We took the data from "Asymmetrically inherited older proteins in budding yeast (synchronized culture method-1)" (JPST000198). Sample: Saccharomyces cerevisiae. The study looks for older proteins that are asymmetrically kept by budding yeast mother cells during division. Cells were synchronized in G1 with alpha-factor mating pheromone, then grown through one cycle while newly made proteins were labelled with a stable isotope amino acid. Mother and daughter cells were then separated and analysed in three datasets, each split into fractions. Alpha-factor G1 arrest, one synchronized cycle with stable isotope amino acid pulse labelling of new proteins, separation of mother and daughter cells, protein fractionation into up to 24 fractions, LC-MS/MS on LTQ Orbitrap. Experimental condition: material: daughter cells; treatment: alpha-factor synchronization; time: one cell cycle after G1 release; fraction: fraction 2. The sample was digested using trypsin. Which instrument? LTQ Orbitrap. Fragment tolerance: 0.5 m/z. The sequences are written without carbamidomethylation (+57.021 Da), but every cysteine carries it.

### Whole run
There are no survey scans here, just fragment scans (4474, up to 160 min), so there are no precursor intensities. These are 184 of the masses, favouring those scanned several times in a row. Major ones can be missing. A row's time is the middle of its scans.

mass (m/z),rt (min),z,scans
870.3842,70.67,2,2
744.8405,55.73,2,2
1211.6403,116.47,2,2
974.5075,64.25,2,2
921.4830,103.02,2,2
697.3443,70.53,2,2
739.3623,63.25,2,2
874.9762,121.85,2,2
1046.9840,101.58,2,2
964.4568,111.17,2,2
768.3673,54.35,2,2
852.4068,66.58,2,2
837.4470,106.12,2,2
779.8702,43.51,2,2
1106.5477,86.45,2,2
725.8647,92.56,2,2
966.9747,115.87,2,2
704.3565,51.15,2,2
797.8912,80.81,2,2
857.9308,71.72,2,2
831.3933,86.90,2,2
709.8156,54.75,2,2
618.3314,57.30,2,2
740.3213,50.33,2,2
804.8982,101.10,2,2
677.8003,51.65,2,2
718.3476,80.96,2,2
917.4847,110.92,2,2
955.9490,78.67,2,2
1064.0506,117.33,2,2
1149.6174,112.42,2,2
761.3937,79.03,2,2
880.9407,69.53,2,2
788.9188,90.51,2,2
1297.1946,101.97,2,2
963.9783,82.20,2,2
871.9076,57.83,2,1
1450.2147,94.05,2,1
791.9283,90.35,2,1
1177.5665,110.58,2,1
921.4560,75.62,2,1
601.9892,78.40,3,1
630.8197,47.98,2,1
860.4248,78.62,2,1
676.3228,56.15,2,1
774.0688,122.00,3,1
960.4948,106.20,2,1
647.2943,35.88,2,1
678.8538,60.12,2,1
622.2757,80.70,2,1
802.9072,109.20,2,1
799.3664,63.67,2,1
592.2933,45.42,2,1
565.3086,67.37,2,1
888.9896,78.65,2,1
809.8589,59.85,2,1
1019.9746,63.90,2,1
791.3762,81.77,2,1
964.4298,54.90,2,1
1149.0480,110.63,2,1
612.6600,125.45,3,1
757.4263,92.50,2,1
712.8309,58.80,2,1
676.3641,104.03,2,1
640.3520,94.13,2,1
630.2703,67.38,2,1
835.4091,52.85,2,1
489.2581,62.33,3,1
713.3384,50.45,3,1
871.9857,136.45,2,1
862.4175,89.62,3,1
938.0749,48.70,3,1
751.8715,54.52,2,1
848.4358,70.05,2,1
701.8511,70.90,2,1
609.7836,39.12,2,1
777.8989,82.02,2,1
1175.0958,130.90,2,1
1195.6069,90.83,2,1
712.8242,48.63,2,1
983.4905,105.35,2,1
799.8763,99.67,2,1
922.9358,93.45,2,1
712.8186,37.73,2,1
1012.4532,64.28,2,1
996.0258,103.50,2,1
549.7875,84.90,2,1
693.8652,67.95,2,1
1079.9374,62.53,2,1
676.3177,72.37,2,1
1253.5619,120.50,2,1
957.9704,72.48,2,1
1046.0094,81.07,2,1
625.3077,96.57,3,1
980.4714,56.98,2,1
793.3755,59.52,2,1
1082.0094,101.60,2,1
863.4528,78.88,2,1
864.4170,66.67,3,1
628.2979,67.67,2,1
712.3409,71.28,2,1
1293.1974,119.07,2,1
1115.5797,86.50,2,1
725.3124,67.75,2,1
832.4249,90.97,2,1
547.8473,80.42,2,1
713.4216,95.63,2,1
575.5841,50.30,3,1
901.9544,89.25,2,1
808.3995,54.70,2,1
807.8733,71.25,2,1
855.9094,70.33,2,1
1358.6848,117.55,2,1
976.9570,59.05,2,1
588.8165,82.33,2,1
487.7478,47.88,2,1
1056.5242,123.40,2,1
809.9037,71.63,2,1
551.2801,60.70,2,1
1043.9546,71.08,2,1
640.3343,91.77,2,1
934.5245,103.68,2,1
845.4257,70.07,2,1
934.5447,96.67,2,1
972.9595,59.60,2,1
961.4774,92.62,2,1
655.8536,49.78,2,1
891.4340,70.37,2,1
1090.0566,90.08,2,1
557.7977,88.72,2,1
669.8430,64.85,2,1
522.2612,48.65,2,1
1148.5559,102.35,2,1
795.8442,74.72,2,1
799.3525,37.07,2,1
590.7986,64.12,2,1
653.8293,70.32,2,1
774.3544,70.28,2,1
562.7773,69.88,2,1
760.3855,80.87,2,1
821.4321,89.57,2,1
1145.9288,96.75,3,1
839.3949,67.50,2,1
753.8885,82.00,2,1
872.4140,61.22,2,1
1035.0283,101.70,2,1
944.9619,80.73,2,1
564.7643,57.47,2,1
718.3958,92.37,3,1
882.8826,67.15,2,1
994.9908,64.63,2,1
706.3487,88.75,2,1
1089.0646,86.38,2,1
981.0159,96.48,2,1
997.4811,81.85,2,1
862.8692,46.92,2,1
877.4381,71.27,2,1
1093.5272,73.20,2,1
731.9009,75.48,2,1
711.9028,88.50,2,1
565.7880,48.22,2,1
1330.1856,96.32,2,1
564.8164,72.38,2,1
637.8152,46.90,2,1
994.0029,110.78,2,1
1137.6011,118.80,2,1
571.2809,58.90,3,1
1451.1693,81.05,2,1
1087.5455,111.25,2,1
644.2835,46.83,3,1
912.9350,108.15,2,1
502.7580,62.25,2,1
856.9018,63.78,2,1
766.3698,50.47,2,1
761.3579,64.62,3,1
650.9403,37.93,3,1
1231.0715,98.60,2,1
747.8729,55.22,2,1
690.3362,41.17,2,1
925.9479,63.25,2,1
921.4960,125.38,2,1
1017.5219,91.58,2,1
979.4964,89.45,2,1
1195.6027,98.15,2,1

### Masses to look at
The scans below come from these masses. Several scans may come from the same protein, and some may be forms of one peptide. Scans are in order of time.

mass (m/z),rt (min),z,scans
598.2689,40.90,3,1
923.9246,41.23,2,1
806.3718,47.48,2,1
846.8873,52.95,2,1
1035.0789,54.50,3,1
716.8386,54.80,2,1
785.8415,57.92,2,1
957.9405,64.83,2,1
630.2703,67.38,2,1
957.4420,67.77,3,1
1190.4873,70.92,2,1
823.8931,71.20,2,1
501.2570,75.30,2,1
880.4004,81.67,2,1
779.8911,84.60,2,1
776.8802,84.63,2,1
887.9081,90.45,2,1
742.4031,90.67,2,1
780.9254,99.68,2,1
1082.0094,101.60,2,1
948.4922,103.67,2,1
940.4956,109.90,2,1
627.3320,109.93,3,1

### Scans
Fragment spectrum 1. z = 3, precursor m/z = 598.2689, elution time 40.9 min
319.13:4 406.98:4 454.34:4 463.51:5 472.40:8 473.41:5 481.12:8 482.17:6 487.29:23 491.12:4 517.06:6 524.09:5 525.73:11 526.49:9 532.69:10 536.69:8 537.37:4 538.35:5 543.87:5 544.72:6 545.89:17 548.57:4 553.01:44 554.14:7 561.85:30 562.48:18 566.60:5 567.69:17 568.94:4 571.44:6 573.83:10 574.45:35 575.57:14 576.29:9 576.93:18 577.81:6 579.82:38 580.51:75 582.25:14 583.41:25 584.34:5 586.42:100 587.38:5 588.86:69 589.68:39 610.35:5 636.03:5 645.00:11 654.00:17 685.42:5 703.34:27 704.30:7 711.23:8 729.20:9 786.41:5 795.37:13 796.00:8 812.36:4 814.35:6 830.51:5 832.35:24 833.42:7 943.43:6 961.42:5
Candidates:
  EKENVETMEESPADGK: 99%
From: DnaJ-like protein 1 (DJP1, P40564)
Assignments: 574.45: y6; 703.34: y7; 832.35: y8 or y15^2+; 487.29: y5; 545.89: b9^2+; 654.00: b11^2+; 582.25: b5-H2O; 575.57: y6 isotope; 795.37: b14^2+; 645.00: b11-H2O^2+; 532.69: y10^2+; 472.40: b8-H2O^2+; 704.30: y7 isotope; 943.43: b8-H2O; 961.42: b8; 830.51: b7; 610.35: b10^2+; 319.13: y3; 812.36: b7-H2O

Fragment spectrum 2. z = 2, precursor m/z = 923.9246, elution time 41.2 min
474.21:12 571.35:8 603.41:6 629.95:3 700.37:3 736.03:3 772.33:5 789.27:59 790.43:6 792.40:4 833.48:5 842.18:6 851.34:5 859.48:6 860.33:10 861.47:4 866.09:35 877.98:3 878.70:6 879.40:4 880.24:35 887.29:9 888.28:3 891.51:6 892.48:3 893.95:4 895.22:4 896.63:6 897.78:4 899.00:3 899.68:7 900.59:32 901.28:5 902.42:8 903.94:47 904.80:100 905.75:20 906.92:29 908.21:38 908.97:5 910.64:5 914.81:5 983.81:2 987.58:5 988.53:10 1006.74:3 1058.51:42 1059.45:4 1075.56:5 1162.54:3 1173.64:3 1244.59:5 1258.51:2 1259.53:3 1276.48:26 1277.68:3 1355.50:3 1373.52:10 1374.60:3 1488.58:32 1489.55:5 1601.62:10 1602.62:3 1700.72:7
Candidates:
  SRDDEADAGASSNPDIVK: 99%
From: Pre-mRNA polyadenylation factor FIP1 (FIP1, P45976)
Assignments: 789.27: b7; 1058.51: y11; 880.24: y17^2+; 1488.58: y15 or b15; 1276.48: b13; 474.21: b4 or y4; 1373.52: b14; 988.53: b10; 1601.62: b16; 860.33: b8; 571.35: y5; 1700.72: b17; 859.48: y8; 790.43: b7 isotope; 987.58: y10; 1244.59: y13; 1059.45: y11 isotope; 861.47: b8 isotope; 1162.54: b12; 1602.62: b16 isotope; 1277.68: b13 isotope; 1259.53: b13-NH3; 1374.60: b14 isotope; 1355.50: b14-H2O; 1173.64: y12; 1258.51: b13-H2O

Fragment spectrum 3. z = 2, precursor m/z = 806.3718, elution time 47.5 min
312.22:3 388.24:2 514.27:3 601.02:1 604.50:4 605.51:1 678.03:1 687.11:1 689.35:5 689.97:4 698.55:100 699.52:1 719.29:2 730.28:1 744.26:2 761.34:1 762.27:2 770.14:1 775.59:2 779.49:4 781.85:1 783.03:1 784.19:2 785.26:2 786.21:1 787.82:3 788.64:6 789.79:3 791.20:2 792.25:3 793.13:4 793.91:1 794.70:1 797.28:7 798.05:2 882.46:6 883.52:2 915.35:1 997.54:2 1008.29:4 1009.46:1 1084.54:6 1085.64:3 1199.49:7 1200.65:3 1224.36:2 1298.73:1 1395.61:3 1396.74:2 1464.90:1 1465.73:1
Candidates:
  SEPVDSDYDTDLKK: 99%
From: Bud site selection protein 14 (BUD14, P27637)
Assignments: 698.55: y12^2+; 797.28: precursor-H2O^2+; 1199.49: y10; 1084.54: y9; 882.46: y7; 689.35: y12-H2O^2+; 604.50: y5; 1008.29: b9; 1395.61: y12; 1200.65: y10 isotope; 1085.64: y9 isotope; 1396.74: y12 isotope; 997.54: y8; 883.52: y7 isotope; 605.51: y5 isotope; 1009.46: b9 isotope

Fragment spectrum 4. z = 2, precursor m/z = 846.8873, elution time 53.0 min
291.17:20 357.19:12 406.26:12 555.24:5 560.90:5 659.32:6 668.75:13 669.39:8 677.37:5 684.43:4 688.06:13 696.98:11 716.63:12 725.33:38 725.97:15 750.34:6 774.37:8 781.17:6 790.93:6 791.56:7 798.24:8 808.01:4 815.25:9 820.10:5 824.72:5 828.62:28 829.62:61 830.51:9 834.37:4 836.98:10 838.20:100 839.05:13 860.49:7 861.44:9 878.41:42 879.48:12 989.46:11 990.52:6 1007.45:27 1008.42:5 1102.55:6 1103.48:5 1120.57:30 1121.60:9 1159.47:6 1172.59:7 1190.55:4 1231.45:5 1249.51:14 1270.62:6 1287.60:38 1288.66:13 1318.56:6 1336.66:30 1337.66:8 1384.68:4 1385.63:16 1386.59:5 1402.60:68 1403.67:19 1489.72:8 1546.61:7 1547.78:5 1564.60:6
Candidates:
  NELSELESNRDDSGK: 99%
From: Cu(2+) suppressing and bleomycin sensitive protein 1 (CUB1, Q08977)
Assignments: 838.20: precursor-H2O^2+; 1402.60: b12; 878.41: y8; 725.33: y13^2+; 1287.60: b11; 1120.57: y10; 1336.66: y12; 1007.45: y9; 291.17: y3; 1403.67: b12 isotope; 1385.63: b12-NH3; 1249.51: y11; 1288.66: b11 isotope; 668.75: y12^2+; 406.26: y4; 879.48: y8 isotope; 357.19: b3; 989.46: y9-H2O; 815.25: b7; 1121.60: y10 isotope; 861.44: y8-NH3; 669.39: b6-NH3; 774.37: y7-NH3; 1337.66: y12 isotope; 1489.72: b13; 860.49: y8-H2O; 1546.61: b14; 1172.59: b10; 1102.55: y10-H2O; 1270.62: b11-NH3; 1318.56: y12-H2O; 659.32: y6-H2O; 1008.42: y9 isotope; 560.90: y10^2+; 677.37: y6; 1547.78: b14 isotope; 1386.59: b12-NH3 isotope; 555.24: b5-H2O; 1384.68: b12-H2O

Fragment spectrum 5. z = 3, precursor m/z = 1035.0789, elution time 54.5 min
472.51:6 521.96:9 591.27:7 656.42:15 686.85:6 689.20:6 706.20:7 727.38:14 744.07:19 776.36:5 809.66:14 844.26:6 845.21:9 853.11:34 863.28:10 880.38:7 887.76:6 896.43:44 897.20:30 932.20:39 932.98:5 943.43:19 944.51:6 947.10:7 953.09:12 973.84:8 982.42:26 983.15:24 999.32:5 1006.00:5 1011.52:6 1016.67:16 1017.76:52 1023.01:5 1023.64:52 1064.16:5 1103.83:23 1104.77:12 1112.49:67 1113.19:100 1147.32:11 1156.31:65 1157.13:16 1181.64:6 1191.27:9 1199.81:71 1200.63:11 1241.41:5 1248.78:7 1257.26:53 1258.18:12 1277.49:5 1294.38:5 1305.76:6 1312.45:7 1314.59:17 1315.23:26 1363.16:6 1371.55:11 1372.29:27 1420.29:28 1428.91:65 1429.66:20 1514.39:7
Candidates:
  SCNNDDSSPYTASSMNTNDVSEAGTEGHR: 99%
From: Eisosome protein SEG2 (SEG2, P34250)
Assignments: 1199.81: y23^2+; 1112.49: y21^2+; 1156.31: y22^2+; 1428.91: y27^2+; 1257.26: y24^2+; 896.43: y17^2+; 932.20: y18^2+; 853.11: y16^2+; 1372.29: y13; 982.42: y19^2+; 1103.83: y21-NH3^2+ or y21-H2O^2+; 744.07: y14^2+ or b14^2+; 943.43: y9; 1314.59: y25^2+; 727.38: y7; 809.66: y15^2+ or b15^2+; 1371.55: y26^2+; 521.96: y10^2+; 880.38: b8; 1312.45: b12; 591.27: b5; 706.20: b6; 689.20: b6-NH3; 944.51: y9 isotope; 686.85: y13^2+; 1064.16: y20^2+; 1241.41: b11; 1006.00: y28^3+

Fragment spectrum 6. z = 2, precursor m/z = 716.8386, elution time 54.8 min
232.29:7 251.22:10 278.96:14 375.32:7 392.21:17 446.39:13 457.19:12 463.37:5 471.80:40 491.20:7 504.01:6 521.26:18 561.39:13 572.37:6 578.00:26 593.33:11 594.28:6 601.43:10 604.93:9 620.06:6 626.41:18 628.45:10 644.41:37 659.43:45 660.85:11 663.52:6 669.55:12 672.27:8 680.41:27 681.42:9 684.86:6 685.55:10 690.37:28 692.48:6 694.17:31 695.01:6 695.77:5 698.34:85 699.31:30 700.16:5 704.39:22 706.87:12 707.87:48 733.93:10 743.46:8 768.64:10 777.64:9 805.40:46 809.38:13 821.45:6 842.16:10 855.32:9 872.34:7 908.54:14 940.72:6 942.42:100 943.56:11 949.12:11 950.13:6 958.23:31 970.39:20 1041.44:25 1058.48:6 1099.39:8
Candidates:
  DYLVHDEGEISR: 99%
From: Small ribosomal subunit protein uS17m (MRPS17, Q03246)
Assignments: 942.42: y8; 707.87: precursor-H2O^2+; 805.40: y7; 659.43: y11^2+; 471.80: y8^2+; 690.37: y6; 578.00: y10^2+; 1041.44: y9; 521.26: y9^2+; 392.21: b3; 561.39: y5; 943.56: y8 isotope; 251.22: a2; 628.45: b5; 743.46: b6; 672.27: y6-H2O; 375.32: y3; 491.20: b4; 872.34: b7; 1058.48: b9; 463.37: a4

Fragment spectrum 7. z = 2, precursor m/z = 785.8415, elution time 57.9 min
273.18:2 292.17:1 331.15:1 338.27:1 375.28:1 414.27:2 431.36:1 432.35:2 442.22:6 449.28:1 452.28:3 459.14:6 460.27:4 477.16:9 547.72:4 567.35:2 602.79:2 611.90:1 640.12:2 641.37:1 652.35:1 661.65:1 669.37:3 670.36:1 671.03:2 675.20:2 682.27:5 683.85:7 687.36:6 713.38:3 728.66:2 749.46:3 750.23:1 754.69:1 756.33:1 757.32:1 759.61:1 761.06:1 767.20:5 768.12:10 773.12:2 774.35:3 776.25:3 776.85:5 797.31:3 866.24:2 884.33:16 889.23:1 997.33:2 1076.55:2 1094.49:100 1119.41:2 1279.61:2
Candidates:
  GFSGQPLSDDDNYR: 99%
From: Uncharacterized protein YOR385W (YOR385W, Q08909)
Assignments: 1094.49: y9; 884.33: y7; 477.16: b5; 683.85: y12^2+; 459.14: b5-H2O; 687.36: b7; 776.85: precursor-H2O^2+; 682.27: y5; 547.72: y9^2+; 669.37: b7-H2O; 797.31: y6; 774.35: b8; 452.28: y3; 567.35: y4; 1119.41: b11; 602.79: y10-H2O^2+; 1279.61: y11; 997.33: y8

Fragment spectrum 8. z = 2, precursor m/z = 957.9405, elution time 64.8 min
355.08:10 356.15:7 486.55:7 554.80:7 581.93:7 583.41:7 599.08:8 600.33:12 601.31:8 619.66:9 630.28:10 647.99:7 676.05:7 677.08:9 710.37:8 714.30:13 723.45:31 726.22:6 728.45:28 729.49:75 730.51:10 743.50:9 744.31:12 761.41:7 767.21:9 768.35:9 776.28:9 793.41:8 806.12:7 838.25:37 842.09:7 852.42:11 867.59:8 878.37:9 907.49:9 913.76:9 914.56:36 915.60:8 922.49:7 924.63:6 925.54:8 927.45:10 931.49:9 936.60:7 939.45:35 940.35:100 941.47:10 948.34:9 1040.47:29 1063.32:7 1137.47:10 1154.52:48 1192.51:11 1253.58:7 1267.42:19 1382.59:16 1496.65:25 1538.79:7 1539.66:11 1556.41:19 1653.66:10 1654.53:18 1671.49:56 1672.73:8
Candidates:
  AAYLNDINSTESNYDPK: 98%
From: Pre-mRNA-splicing factor SLU7 (SLU7, Q02775)
Assignments: 1154.52: y10; 723.45: y6; 1040.47: y9; 1496.65: y13; 1267.42: y11; 1382.59: y12; 744.31: b7-NH3; 1539.66: b14-NH3; 852.42: y7; 1192.51: b11; 1653.66: b15-H2O; 630.28: b6-H2O; 1137.47: y10-NH3; 743.50: b7-H2O; 922.49: y16^2+; 1538.79: b14-H2O; 761.41: b7

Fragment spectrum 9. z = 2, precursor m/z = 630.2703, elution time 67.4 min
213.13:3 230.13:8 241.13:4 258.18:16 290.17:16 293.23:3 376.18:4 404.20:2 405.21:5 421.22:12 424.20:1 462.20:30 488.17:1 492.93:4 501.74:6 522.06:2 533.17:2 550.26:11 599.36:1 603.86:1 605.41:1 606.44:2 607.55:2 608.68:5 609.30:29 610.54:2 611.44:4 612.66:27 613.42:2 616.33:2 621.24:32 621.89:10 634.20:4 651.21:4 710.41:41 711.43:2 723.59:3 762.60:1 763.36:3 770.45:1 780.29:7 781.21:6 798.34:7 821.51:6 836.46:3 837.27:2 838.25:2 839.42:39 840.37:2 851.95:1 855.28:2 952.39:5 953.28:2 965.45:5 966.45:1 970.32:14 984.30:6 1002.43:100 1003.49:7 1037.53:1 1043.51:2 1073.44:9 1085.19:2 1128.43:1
Candidates:
  WAYETFGDDR: 99%
From: Acetyl-CoA carboxylase (ACC1, Q00955)
Assignments: 1002.43: y8; 710.41: y6; 839.42: y7; 621.24: precursor-H2O^2+; 462.20: y4; 609.30: y5; 290.17: y2; 258.18: b2; 970.32: b8; 421.22: b3; 550.26: b4; 1073.44: y9; 230.13: a2; 798.34: b6; 780.29: b6-H2O; 1003.49: y8 isotope; 501.74: y8^2+; 821.51: y7-H2O; 952.39: b8-H2O; 405.21: y3; 651.21: b5; 241.13: b2-NH3; 855.28: b7; 840.37: y7 isotope; 711.43: y6 isotope; 953.28: b8-H2O isotope

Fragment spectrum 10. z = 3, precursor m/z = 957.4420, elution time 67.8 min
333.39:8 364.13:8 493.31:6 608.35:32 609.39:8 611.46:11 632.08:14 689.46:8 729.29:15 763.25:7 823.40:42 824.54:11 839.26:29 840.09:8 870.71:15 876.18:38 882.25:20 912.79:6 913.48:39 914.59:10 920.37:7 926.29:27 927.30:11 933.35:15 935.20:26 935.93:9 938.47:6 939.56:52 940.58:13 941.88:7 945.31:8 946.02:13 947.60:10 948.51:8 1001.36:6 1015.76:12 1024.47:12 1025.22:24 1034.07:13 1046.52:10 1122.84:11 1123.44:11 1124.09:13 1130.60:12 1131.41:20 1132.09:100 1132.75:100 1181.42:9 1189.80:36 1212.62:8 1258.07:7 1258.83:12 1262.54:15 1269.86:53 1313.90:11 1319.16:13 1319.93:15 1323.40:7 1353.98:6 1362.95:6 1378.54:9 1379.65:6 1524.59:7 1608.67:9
Candidates:
  LIEHDPVEGNLEFDSTNHPDYDVSK: 99%
From: Signal recognition particle subunit SRP14 (SRP14, P38985)
Assignments: 1132.09: y20^2+; 1269.86: b22^2+; 823.40: y7; 1189.80: y21^2+; 608.35: b5; 839.26: y22^3+ or b15-H2O^2+; 882.25: y23^3+; 1262.54: y11; 933.35: b8; 632.08: y11^2+; 1319.16: b23^2+; 1034.07: y18^2+; 1130.60: b20^2+; 1024.47: b18^2+; 611.46: y5; 824.54: y7 isotope; 1608.67: b14; 689.46: y12^2+; 333.39: y3; 1258.07: y22^2+; 763.25: y13^2+; 1524.59: y13; 1362.95: b24^2+; 493.31: b4

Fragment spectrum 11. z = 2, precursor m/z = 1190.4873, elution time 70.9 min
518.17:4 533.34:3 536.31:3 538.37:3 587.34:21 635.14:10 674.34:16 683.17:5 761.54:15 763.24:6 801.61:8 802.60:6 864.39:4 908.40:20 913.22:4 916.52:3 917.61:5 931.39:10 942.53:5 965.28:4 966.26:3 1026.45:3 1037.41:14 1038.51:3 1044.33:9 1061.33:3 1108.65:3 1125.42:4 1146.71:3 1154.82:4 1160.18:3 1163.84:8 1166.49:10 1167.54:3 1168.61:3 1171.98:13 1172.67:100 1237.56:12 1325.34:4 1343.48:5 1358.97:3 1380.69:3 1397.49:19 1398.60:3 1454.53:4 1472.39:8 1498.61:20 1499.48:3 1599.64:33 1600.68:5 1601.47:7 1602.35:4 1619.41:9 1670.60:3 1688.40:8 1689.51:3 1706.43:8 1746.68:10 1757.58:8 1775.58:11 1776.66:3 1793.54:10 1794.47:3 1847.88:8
Candidates:
  NCEETFTTCAEEFSSPTNQK: 99%
From: Probable NADPH:adrenodoxin oxidoreductase, mitochondrial (ARH1, P48360)
Assignments: 1599.64: y14; 587.34: y5; 908.40: y8; 1498.61: y13; 1397.49: y12; 674.34: y6; 1037.41: y9; 1237.56: y11; 1775.58: b15-H2O; 1746.68: y15; 1166.49: y10; 1793.54: b15; 1619.41: b13; 1472.39: b12; 1847.88: y16; 1601.47: b13-H2O; 763.24: b6-H2O; 1343.48: b11; 1600.68: y14 isotope; 1454.53: b12-H2O; 965.28: b8-H2O; 1125.42: b9-H2O; 1325.34: b11-H2O; 864.39: b7-H2O; 1602.35: b13-H2O isotope; 1794.47: b15 isotope; 1398.60: y12 isotope; 1499.48: y13 isotope; 1038.51: y9 isotope; 1167.54: y10 isotope

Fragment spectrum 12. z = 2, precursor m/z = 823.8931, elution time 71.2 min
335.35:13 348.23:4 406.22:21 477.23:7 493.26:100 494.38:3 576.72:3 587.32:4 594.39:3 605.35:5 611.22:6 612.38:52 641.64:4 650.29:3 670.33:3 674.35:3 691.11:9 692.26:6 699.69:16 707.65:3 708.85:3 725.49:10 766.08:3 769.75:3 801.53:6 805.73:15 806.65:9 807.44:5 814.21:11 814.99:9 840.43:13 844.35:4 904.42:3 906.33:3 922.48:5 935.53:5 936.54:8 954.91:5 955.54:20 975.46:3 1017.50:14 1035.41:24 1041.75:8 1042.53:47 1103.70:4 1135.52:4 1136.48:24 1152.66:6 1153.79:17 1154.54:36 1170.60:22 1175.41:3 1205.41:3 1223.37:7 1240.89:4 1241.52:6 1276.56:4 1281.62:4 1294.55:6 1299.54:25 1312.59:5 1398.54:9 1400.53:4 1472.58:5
Candidates:
  TFVEQSDDILSACR[Label:13C(6)]: 99%
From: ATP-dependent RNA helicase ROK1 (ROK1, P45818)
Assignments: 612.38: y5; 1042.53: y9; 1299.54: y11; 1035.41: b9; 1170.60: y10; 955.54: y8; 1017.50: b9-H2O; 840.43: y7; 725.49: y6; 691.11: y12-H2O^2+; 1398.54: y12; 477.23: b4; 1152.66: y10-H2O; 922.48: b8; 605.35: b5; 348.23: b3; 587.32: b5-H2O; 1281.62: y11-H2O; 674.35: b6-H2O; 650.29: y11^2+; 594.39: y5-H2O; 904.42: b8-H2O

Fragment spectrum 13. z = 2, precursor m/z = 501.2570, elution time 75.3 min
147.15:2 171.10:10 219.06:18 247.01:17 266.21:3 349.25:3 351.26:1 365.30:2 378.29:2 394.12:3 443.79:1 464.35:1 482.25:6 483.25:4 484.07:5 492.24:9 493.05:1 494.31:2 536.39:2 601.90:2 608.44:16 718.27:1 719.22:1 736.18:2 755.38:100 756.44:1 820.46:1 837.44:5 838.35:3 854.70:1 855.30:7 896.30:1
Candidates:
  DMFNEVLK[Label:13C(6)]: 99%
From: Acetyl-CoA carboxylase (ACC1, Q00955)
Assignments: 755.38: y6; 219.06: a2; 247.01: b2; 608.44: y5; 492.24: precursor-H2O^2+; 394.12: b3; 266.21: y2; 736.18: b6; 365.30: y3; 718.27: b6-H2O; 756.44: y6 isotope

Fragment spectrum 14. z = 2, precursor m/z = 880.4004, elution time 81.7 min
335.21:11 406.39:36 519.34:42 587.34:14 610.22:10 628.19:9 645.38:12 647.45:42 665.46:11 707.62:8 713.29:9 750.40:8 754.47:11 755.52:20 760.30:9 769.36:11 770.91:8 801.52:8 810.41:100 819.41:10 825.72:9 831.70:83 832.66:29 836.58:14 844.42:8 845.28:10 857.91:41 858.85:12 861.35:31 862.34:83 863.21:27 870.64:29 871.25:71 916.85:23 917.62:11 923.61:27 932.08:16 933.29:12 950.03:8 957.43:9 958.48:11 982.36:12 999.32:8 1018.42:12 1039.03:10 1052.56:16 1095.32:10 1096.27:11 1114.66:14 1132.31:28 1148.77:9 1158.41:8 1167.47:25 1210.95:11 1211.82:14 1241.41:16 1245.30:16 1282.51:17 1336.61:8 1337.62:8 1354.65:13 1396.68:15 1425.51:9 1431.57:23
Candidates:
  YSLNDDEIYQLACR: 99%
From: Peptide-N(4)-(N-acetyl-beta-glucosaminyl)asparagine amidase (PNG1, Q02890)
Assignments: 810.41: y6; 871.25: precursor-H2O^2+; 647.45: y5; 519.34: y4; 406.39: y3; 923.61: y7; 1167.47: y9; 755.52: y12^2+; 1282.51: y10; 1241.41: b10; 1052.56: y8; 1396.68: y11; 1354.65: b11; 335.21: y2; 819.41: b7-H2O; 1425.51: b12; 1336.61: b11-H2O

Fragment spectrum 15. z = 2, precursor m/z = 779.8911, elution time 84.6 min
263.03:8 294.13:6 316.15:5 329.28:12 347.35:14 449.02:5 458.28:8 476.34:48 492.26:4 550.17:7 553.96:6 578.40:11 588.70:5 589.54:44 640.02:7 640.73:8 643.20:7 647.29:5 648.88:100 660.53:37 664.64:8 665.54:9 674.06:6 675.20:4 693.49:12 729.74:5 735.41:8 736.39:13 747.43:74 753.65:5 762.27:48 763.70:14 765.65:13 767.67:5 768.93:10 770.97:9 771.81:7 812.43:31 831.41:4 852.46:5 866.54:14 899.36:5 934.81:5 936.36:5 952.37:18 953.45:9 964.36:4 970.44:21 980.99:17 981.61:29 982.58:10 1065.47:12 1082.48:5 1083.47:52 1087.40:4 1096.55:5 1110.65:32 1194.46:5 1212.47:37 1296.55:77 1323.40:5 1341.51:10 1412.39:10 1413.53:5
Candidates:
  VYWEDLSAIEEAK[Label:13C(6)]: 99%
From: Kelch repeat-containing protein 3 (KEL3, Q08979)
Assignments: 648.88: y11^2+; 1296.55: y11; 1110.65: y10; 981.61: y9; 866.54: y8; 736.39: y7-NH3; 693.49: b5; 578.40: b4 or y5-NH3; 982.58: y9 isotope; 770.97: precursor-H2O^2+; 735.41: y7-H2O

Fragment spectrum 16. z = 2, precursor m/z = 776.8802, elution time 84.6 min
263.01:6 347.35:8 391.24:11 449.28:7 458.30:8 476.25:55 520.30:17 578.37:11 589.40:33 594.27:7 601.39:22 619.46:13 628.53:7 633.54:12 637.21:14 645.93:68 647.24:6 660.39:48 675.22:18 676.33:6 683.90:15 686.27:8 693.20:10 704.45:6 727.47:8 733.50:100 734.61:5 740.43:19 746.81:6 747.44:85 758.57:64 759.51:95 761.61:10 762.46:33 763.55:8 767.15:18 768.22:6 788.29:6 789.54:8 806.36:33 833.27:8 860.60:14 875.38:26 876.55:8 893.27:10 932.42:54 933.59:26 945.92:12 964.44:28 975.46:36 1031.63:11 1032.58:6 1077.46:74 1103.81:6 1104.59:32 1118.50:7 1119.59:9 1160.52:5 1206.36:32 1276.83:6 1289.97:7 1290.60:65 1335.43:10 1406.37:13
Relative to scan 15, this peptide measures about 6.02 Da lighter. The peaks in common include that scan's b5. Moved by the same mass, divided by the ion's charge: scan 15's y8 to 860.60, y9 to 975.46, y10 to 1104.59, y11 to 1290.60, y11^2+ to 645.93.
Candidates:
  VYWEDLSAIEEAK: 99%
From: Kelch repeat-containing protein 3 (KEL3, Q08979)
Assignments: 747.44: y7; 1077.46: b9; 645.93: y11^2+; 1290.60: y11; 476.25: y4; 660.39: y6; 975.46: y9; 589.40: y5; 806.36: b6; 1104.59: y10; 964.44: b8; 875.38: b7-H2O; 675.22: b5-H2O; 860.60: y8; 578.37: b4; 893.27: b7; 693.20: b5; 876.55: b7-H2O isotope; 727.47: y12^2+; 347.35: y3; 458.30: y4-H2O; 449.28: b3; 788.29: b6-H2O; 263.01: b2; 676.33: b5-H2O isotope

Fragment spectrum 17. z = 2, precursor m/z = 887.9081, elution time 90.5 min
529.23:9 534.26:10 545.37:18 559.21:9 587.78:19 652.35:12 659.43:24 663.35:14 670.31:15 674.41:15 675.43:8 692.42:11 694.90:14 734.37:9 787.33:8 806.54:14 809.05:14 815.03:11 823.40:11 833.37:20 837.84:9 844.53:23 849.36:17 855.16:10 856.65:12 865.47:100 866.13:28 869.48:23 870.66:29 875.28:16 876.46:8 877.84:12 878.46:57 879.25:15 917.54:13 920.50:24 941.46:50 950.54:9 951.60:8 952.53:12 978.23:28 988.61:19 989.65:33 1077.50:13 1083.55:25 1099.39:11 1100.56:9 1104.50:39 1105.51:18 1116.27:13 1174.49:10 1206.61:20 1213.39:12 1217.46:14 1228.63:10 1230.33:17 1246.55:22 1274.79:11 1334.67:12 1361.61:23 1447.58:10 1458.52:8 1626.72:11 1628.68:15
Candidates:
  DANLDYYNFNPMGIK: 99%
From: DNA polymerase alpha-binding protein (CTF4, Q01454)
Assignments: 878.46: precursor-H2O^2+; 941.46: a8; 1083.55: y9; 920.50: y8; 659.43: y6; 1361.61: y11; 1246.55: y10; 545.37: y5; 1628.68: b14; 806.54: y7; 1213.39: b10-NH3; 1099.39: b9-NH3; 692.42: b6; 1100.56: b9-NH3 isotope; 529.23: b5; 1458.52: b12

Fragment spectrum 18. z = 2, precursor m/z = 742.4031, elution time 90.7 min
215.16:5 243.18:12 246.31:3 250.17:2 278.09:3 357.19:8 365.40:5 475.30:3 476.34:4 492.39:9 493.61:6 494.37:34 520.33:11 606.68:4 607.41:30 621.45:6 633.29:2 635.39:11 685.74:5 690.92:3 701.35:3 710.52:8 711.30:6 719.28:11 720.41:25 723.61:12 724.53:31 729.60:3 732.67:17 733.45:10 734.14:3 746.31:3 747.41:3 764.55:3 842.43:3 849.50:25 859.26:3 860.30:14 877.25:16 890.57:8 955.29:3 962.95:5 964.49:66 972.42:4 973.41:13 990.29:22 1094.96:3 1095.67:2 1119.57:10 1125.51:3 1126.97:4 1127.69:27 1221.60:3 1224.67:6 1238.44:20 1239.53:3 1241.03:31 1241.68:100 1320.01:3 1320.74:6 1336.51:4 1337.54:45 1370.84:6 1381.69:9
Candidates:
  FLKFIDTVMQNK: 90%
From: U3 small nucleolar RNA-associated protein 12 (DIP2, Q12220)
Assignments: 964.49: b8; 1337.54: b11; 720.41: y6; 243.18: b2-H2O or y2-H2O; 520.33: y4; 1320.74: b11-NH3; 621.45: a5; 764.55: b6; 746.31: b6-H2O

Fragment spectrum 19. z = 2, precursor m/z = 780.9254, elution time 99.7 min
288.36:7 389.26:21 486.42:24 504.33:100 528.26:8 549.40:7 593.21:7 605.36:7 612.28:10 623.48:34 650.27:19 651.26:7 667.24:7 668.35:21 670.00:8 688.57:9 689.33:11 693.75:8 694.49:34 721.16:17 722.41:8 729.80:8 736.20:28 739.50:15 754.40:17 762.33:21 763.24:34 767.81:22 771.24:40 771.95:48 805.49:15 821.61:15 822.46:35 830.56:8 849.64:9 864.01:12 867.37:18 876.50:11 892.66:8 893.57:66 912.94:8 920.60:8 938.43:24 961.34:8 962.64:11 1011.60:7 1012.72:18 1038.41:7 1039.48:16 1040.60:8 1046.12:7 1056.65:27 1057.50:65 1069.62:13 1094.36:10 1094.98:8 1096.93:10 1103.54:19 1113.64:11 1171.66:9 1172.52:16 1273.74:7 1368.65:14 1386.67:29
Candidates: unidentified

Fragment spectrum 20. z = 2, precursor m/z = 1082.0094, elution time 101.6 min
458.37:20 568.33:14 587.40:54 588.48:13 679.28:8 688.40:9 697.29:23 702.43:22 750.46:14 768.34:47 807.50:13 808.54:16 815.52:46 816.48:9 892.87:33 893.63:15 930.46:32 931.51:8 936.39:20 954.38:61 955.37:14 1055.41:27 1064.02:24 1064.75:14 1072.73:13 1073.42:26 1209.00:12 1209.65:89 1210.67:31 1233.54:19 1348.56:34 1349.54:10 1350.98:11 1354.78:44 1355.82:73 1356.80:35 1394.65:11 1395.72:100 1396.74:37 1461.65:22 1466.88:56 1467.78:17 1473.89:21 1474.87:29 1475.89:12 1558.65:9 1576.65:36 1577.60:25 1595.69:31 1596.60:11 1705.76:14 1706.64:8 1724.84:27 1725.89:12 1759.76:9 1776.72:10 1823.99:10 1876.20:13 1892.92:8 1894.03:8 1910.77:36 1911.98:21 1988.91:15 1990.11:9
Candidates:
  HDSVEEAWLCDIDEAVIR[Label:13C(6)]: 90%
From: Spermidine synthase SPE3 (SPE3, Q12074)
Assignments: 1395.72: y11; 1209.65: y10; 954.38: b8; 1466.88: y12; 768.34: b7; 1396.74: y11 isotope; 1910.77: y16; 1210.67: y10 isotope; 1595.69: y13; 1724.84: y14; 697.29: b6; 936.39: b8-H2O; 1467.78: y12 isotope; 750.46: b7-H2O; 955.37: b8 isotope; 568.33: b5; 1725.89: y14 isotope; 1596.60: y13 isotope; 1823.99: y15; 1894.03: y16-H2O isotope; 679.28: b6-H2O; 1892.92: y16-H2O

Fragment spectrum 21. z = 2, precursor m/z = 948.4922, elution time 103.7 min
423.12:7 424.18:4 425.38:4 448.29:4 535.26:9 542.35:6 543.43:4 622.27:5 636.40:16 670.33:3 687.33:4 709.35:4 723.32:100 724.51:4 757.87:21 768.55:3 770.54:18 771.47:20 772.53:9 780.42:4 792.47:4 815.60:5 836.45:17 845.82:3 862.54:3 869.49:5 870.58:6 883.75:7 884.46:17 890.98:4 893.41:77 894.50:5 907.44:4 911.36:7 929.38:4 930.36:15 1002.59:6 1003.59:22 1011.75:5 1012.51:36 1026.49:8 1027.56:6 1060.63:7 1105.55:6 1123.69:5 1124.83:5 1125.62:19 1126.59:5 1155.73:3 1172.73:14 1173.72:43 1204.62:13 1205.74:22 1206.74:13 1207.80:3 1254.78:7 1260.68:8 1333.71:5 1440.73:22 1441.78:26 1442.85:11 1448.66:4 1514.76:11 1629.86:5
Candidates:
  LEGEKNVEIISKFM[Oxidation]DK: 90%
From: Meiotic sister-chromatid recombination protein 6, mitochondrial (MSC6, Q08818)
Assignments: 1012.51: b9; 771.47: y6; 1125.62: b10; 770.54: b7; 884.46: y7; 772.53: y6 isotope; 670.33: y11^2+

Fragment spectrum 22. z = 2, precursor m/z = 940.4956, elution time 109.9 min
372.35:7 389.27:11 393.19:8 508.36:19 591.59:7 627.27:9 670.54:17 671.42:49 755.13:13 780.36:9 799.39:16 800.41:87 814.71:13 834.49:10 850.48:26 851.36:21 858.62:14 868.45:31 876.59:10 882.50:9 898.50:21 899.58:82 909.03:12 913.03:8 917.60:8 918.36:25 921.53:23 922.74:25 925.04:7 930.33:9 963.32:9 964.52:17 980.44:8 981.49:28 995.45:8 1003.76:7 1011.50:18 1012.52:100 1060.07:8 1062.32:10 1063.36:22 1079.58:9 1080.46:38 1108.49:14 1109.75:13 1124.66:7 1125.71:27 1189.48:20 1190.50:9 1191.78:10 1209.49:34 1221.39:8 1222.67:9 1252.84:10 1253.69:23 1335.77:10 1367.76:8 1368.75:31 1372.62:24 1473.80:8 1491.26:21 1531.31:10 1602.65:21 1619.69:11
Relative to scan 21, the neutral mass is about 15.99 Da lighter. Shared peaks include scan 21's b9 and b10. Shifted by that mass: that scan's y6 to 755.13, y7 to 868.45.
Candidates:
  LEGEKNVEIISKFMDK: 75%
  LEGEKNEVIISKFMDK: 10%
These differ by one swap of neighbours.
From: Meiotic sister-chromatid recombination protein 6, mitochondrial (MSC6, Q08818), if the peptide is right
Assignments (first sequence): 1012.52: b9; 899.58: b8; 671.42: b6; 1209.49: y10; 868.45: y7; 981.49: y8; 1125.71: b10; 850.48: y7-H2O; 964.52: y8-NH3; 1108.49: b10-NH3; 755.13: y6; 882.50: b8-NH3; 393.19: y3; 995.45: b9-NH3

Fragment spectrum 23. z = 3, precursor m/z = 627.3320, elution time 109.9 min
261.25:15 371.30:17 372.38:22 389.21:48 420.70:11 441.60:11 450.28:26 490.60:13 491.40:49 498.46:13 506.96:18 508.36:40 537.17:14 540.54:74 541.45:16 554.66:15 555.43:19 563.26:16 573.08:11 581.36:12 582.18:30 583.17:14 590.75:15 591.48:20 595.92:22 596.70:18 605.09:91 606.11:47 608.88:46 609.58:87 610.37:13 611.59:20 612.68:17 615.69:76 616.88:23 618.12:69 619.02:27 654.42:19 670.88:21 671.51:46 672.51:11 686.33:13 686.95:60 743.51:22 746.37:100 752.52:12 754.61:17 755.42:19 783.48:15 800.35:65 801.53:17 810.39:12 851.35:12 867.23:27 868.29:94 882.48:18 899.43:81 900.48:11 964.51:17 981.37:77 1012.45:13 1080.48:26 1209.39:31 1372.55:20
Relative to scan 21, this peptide measures about 16.00 Da lighter. The peaks in common include scan 21's b9. Moved by the same mass: that scan's y6 to 755.42, y7 to 868.29.
Candidates:
  LEGEKNVEIISKFMDK: 99%
From: Meiotic sister-chromatid recombination protein 6, mitochondrial (MSC6, Q08818)
Assignments: 868.29: y7; 605.09: y10^2+; 899.43: b8; 981.37: y8; 491.40: y8^2+; 1209.39: y10; 867.23: b15^2+; 450.28: b8^2+; 670.88: b12^2+; 755.42: y6; 506.96: b9^2+; 563.26: b10^2+; 1012.45: b9; 810.39: b14^2+ or y14-H2O^2+; 851.35: y7-NH3; 900.48: b8 isotope

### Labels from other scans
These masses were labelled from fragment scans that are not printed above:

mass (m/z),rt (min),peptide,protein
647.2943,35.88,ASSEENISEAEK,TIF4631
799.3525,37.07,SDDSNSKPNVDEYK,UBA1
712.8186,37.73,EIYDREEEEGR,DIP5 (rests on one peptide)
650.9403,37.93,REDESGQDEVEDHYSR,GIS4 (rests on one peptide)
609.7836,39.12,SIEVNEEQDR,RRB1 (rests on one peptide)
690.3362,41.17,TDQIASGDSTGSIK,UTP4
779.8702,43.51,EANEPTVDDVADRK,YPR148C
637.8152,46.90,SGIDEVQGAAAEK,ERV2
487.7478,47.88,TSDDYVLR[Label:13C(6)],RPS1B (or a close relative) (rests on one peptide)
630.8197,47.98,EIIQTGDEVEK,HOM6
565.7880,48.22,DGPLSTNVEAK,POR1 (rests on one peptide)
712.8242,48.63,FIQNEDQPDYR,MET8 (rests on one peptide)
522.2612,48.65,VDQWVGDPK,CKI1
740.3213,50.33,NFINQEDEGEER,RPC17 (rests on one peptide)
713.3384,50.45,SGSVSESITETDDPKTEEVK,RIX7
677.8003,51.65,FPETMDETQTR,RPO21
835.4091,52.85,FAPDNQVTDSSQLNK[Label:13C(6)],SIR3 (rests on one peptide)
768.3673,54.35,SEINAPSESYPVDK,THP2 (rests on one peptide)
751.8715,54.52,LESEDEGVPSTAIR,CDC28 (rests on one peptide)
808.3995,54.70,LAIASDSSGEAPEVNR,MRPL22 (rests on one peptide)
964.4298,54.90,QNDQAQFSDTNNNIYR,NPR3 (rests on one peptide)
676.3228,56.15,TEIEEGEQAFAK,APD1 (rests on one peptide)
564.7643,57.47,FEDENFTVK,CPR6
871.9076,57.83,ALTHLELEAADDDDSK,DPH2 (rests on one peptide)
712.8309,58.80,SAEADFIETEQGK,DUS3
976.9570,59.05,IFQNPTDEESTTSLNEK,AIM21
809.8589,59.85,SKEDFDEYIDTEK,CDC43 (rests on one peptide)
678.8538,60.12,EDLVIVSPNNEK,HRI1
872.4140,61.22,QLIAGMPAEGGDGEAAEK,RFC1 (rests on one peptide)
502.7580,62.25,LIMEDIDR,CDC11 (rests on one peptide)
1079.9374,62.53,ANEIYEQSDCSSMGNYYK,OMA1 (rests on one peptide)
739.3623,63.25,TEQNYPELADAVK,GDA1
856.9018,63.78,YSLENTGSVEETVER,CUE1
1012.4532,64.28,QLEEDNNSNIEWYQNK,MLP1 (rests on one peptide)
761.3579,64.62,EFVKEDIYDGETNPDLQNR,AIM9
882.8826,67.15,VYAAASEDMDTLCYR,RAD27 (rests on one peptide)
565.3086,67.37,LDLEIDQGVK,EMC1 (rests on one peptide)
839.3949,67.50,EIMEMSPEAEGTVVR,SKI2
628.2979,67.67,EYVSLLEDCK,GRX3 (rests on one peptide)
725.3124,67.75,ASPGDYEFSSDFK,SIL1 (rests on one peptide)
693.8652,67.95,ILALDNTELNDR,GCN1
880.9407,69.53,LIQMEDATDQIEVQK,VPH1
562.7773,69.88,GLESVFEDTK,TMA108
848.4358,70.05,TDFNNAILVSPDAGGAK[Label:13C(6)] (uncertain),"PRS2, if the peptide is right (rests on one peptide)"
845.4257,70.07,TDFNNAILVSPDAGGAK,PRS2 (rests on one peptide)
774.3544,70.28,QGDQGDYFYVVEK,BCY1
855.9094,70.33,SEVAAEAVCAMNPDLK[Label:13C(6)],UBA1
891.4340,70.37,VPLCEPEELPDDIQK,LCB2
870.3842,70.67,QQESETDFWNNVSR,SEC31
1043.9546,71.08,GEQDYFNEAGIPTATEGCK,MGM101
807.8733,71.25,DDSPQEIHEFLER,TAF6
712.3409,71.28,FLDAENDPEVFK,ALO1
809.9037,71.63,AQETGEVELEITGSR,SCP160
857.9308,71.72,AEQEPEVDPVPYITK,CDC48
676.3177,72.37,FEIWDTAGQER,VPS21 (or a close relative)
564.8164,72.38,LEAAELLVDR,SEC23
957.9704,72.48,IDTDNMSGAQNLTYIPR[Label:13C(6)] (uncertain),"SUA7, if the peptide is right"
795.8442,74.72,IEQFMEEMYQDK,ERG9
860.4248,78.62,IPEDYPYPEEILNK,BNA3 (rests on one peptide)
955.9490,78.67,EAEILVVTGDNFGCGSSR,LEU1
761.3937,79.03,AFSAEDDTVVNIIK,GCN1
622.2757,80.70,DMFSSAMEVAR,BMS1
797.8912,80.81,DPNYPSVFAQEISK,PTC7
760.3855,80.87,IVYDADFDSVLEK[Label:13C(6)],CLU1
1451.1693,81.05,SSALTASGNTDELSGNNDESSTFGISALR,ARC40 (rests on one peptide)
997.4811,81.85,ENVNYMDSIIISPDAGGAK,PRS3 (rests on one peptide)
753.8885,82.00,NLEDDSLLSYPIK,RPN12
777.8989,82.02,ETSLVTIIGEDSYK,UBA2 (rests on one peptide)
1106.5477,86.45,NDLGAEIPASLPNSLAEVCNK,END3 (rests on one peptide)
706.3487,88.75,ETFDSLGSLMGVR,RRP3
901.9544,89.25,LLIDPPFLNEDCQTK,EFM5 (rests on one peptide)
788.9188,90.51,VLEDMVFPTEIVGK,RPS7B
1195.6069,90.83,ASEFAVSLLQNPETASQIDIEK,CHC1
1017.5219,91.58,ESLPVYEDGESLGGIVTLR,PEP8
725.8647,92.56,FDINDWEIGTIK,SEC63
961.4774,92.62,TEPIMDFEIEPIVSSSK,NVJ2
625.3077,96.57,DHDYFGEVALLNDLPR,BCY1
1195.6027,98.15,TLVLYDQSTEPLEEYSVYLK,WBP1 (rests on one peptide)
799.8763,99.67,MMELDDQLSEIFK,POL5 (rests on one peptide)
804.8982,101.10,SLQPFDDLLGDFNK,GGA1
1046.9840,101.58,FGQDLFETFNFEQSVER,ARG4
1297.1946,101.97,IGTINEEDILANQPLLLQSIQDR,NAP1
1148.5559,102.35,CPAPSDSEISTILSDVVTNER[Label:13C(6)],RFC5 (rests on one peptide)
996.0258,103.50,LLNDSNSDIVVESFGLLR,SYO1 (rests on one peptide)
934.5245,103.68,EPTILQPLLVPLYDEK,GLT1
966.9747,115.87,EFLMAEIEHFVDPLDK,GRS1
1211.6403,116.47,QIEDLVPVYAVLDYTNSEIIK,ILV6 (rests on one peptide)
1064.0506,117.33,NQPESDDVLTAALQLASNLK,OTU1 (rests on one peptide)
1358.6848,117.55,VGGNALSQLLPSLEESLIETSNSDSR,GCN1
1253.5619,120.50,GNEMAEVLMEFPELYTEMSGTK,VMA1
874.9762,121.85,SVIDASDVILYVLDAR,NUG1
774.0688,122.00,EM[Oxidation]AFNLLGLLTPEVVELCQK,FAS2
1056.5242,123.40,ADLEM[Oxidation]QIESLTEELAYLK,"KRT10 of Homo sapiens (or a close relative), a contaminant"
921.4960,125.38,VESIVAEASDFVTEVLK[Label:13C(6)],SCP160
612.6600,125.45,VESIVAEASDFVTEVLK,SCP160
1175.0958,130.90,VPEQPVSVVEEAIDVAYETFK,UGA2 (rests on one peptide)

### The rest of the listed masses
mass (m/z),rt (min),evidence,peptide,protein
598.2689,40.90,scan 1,EKENVETMEESPADGK,DJP1
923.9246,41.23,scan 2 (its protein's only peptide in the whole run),SRDDEADAGASSNPDIVK,FIP1 (rests on one peptide)
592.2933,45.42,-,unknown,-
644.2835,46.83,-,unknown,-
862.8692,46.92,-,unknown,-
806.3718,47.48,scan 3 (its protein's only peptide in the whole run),SEPVDSDYDTDLKK,BUD14 (rests on one peptide)
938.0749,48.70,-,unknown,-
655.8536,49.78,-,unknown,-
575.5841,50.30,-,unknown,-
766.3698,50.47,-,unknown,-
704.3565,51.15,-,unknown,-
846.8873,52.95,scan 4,NELSELESNRDDSGK,CUB1
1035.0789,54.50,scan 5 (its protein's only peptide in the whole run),SCNNDDSSPYTASSMNTNDVSEAGTEGHR,SEG2 (rests on one peptide)
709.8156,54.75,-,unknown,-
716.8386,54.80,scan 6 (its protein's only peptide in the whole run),DYLVHDEGEISR,MRPS17 (rests on one peptide)
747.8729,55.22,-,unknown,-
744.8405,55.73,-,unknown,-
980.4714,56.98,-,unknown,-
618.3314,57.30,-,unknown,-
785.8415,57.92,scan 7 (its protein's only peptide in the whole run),GFSGQPLSDDDNYR,YOR385W (rests on one peptide)
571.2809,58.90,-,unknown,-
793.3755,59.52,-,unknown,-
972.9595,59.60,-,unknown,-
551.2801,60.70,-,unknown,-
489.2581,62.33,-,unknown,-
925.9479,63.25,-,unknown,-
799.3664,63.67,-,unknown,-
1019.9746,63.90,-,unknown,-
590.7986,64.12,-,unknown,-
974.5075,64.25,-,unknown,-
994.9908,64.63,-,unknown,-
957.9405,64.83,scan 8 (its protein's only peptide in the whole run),AAYLNDINSTESNYDPK,SLU7 (rests on one peptide)
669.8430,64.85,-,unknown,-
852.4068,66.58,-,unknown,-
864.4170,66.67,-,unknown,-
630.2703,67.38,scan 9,WAYETFGDDR,ACC1
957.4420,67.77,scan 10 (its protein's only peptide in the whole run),LIEHDPVEGNLEFDSTNHPDYDVSK,SRP14 (rests on one peptide)
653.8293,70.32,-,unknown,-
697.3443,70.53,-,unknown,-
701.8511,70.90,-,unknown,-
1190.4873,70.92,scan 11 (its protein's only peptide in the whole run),NCEETFTTCAEEFSSPTNQK,ARH1 (rests on one peptide)
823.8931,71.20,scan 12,TFVEQSDDILSACR[Label:13C(6)],ROK1
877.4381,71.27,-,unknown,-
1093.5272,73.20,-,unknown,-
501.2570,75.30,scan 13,DMFNEVLK[Label:13C(6)],ACC1
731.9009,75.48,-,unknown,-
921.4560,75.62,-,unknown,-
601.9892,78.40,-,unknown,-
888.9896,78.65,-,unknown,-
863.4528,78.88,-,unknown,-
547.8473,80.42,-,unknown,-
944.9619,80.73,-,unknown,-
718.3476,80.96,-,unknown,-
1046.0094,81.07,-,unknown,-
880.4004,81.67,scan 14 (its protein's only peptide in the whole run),YSLNDDEIYQLACR,PNG1 (rests on one peptide)
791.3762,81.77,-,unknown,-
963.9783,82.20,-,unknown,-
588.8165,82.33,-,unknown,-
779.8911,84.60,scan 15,VYWEDLSAIEEAK[Label:13C(6)],KEL3
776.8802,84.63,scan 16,VYWEDLSAIEEAK,KEL3
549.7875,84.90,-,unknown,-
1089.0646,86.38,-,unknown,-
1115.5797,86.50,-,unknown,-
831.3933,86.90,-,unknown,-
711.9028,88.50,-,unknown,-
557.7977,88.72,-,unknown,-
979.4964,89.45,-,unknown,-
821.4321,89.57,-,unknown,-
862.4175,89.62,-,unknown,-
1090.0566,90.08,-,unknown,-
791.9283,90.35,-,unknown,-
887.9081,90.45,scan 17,DANLDYYNFNPMGIK,CTF4
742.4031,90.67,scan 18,FLKFIDTVMQNK,DIP2
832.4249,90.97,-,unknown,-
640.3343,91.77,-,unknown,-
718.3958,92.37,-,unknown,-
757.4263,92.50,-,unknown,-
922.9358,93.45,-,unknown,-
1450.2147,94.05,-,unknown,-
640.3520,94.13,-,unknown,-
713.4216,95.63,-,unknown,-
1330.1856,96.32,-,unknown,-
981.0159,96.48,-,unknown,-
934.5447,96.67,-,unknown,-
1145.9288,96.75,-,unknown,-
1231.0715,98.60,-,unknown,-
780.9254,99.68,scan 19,unknown,-
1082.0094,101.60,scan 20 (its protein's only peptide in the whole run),HDSVEEAWLCDIDEAVIR[Label:13C(6)],SPE3 (rests on one peptide)
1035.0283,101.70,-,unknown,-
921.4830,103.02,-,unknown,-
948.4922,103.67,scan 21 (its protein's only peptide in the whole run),LEGEKNVEIISKFM[Oxidation]DK,MSC6 (rests on one peptide)
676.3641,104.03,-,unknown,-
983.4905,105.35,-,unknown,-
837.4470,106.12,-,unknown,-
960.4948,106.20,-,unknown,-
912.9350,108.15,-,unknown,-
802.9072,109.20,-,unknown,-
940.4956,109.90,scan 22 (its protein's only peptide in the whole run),LEGEKNVEIISKFMDK (uncertain),"MSC6, if the peptide is right (rests on one peptide)"
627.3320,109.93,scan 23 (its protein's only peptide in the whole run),LEGEKNVEIISKFMDK,MSC6 (rests on one peptide)
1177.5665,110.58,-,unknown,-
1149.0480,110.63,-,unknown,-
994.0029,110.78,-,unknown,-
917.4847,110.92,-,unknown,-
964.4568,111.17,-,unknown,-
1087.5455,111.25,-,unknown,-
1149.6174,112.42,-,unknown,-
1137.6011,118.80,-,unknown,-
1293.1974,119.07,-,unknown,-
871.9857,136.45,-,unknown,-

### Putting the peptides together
- Scans 9 and 13: 2 peptides of Acetyl-CoA carboxylase (ACC1, Q00955). These scans cover residues 81-90 and 1962-1969 of its 2233 residues.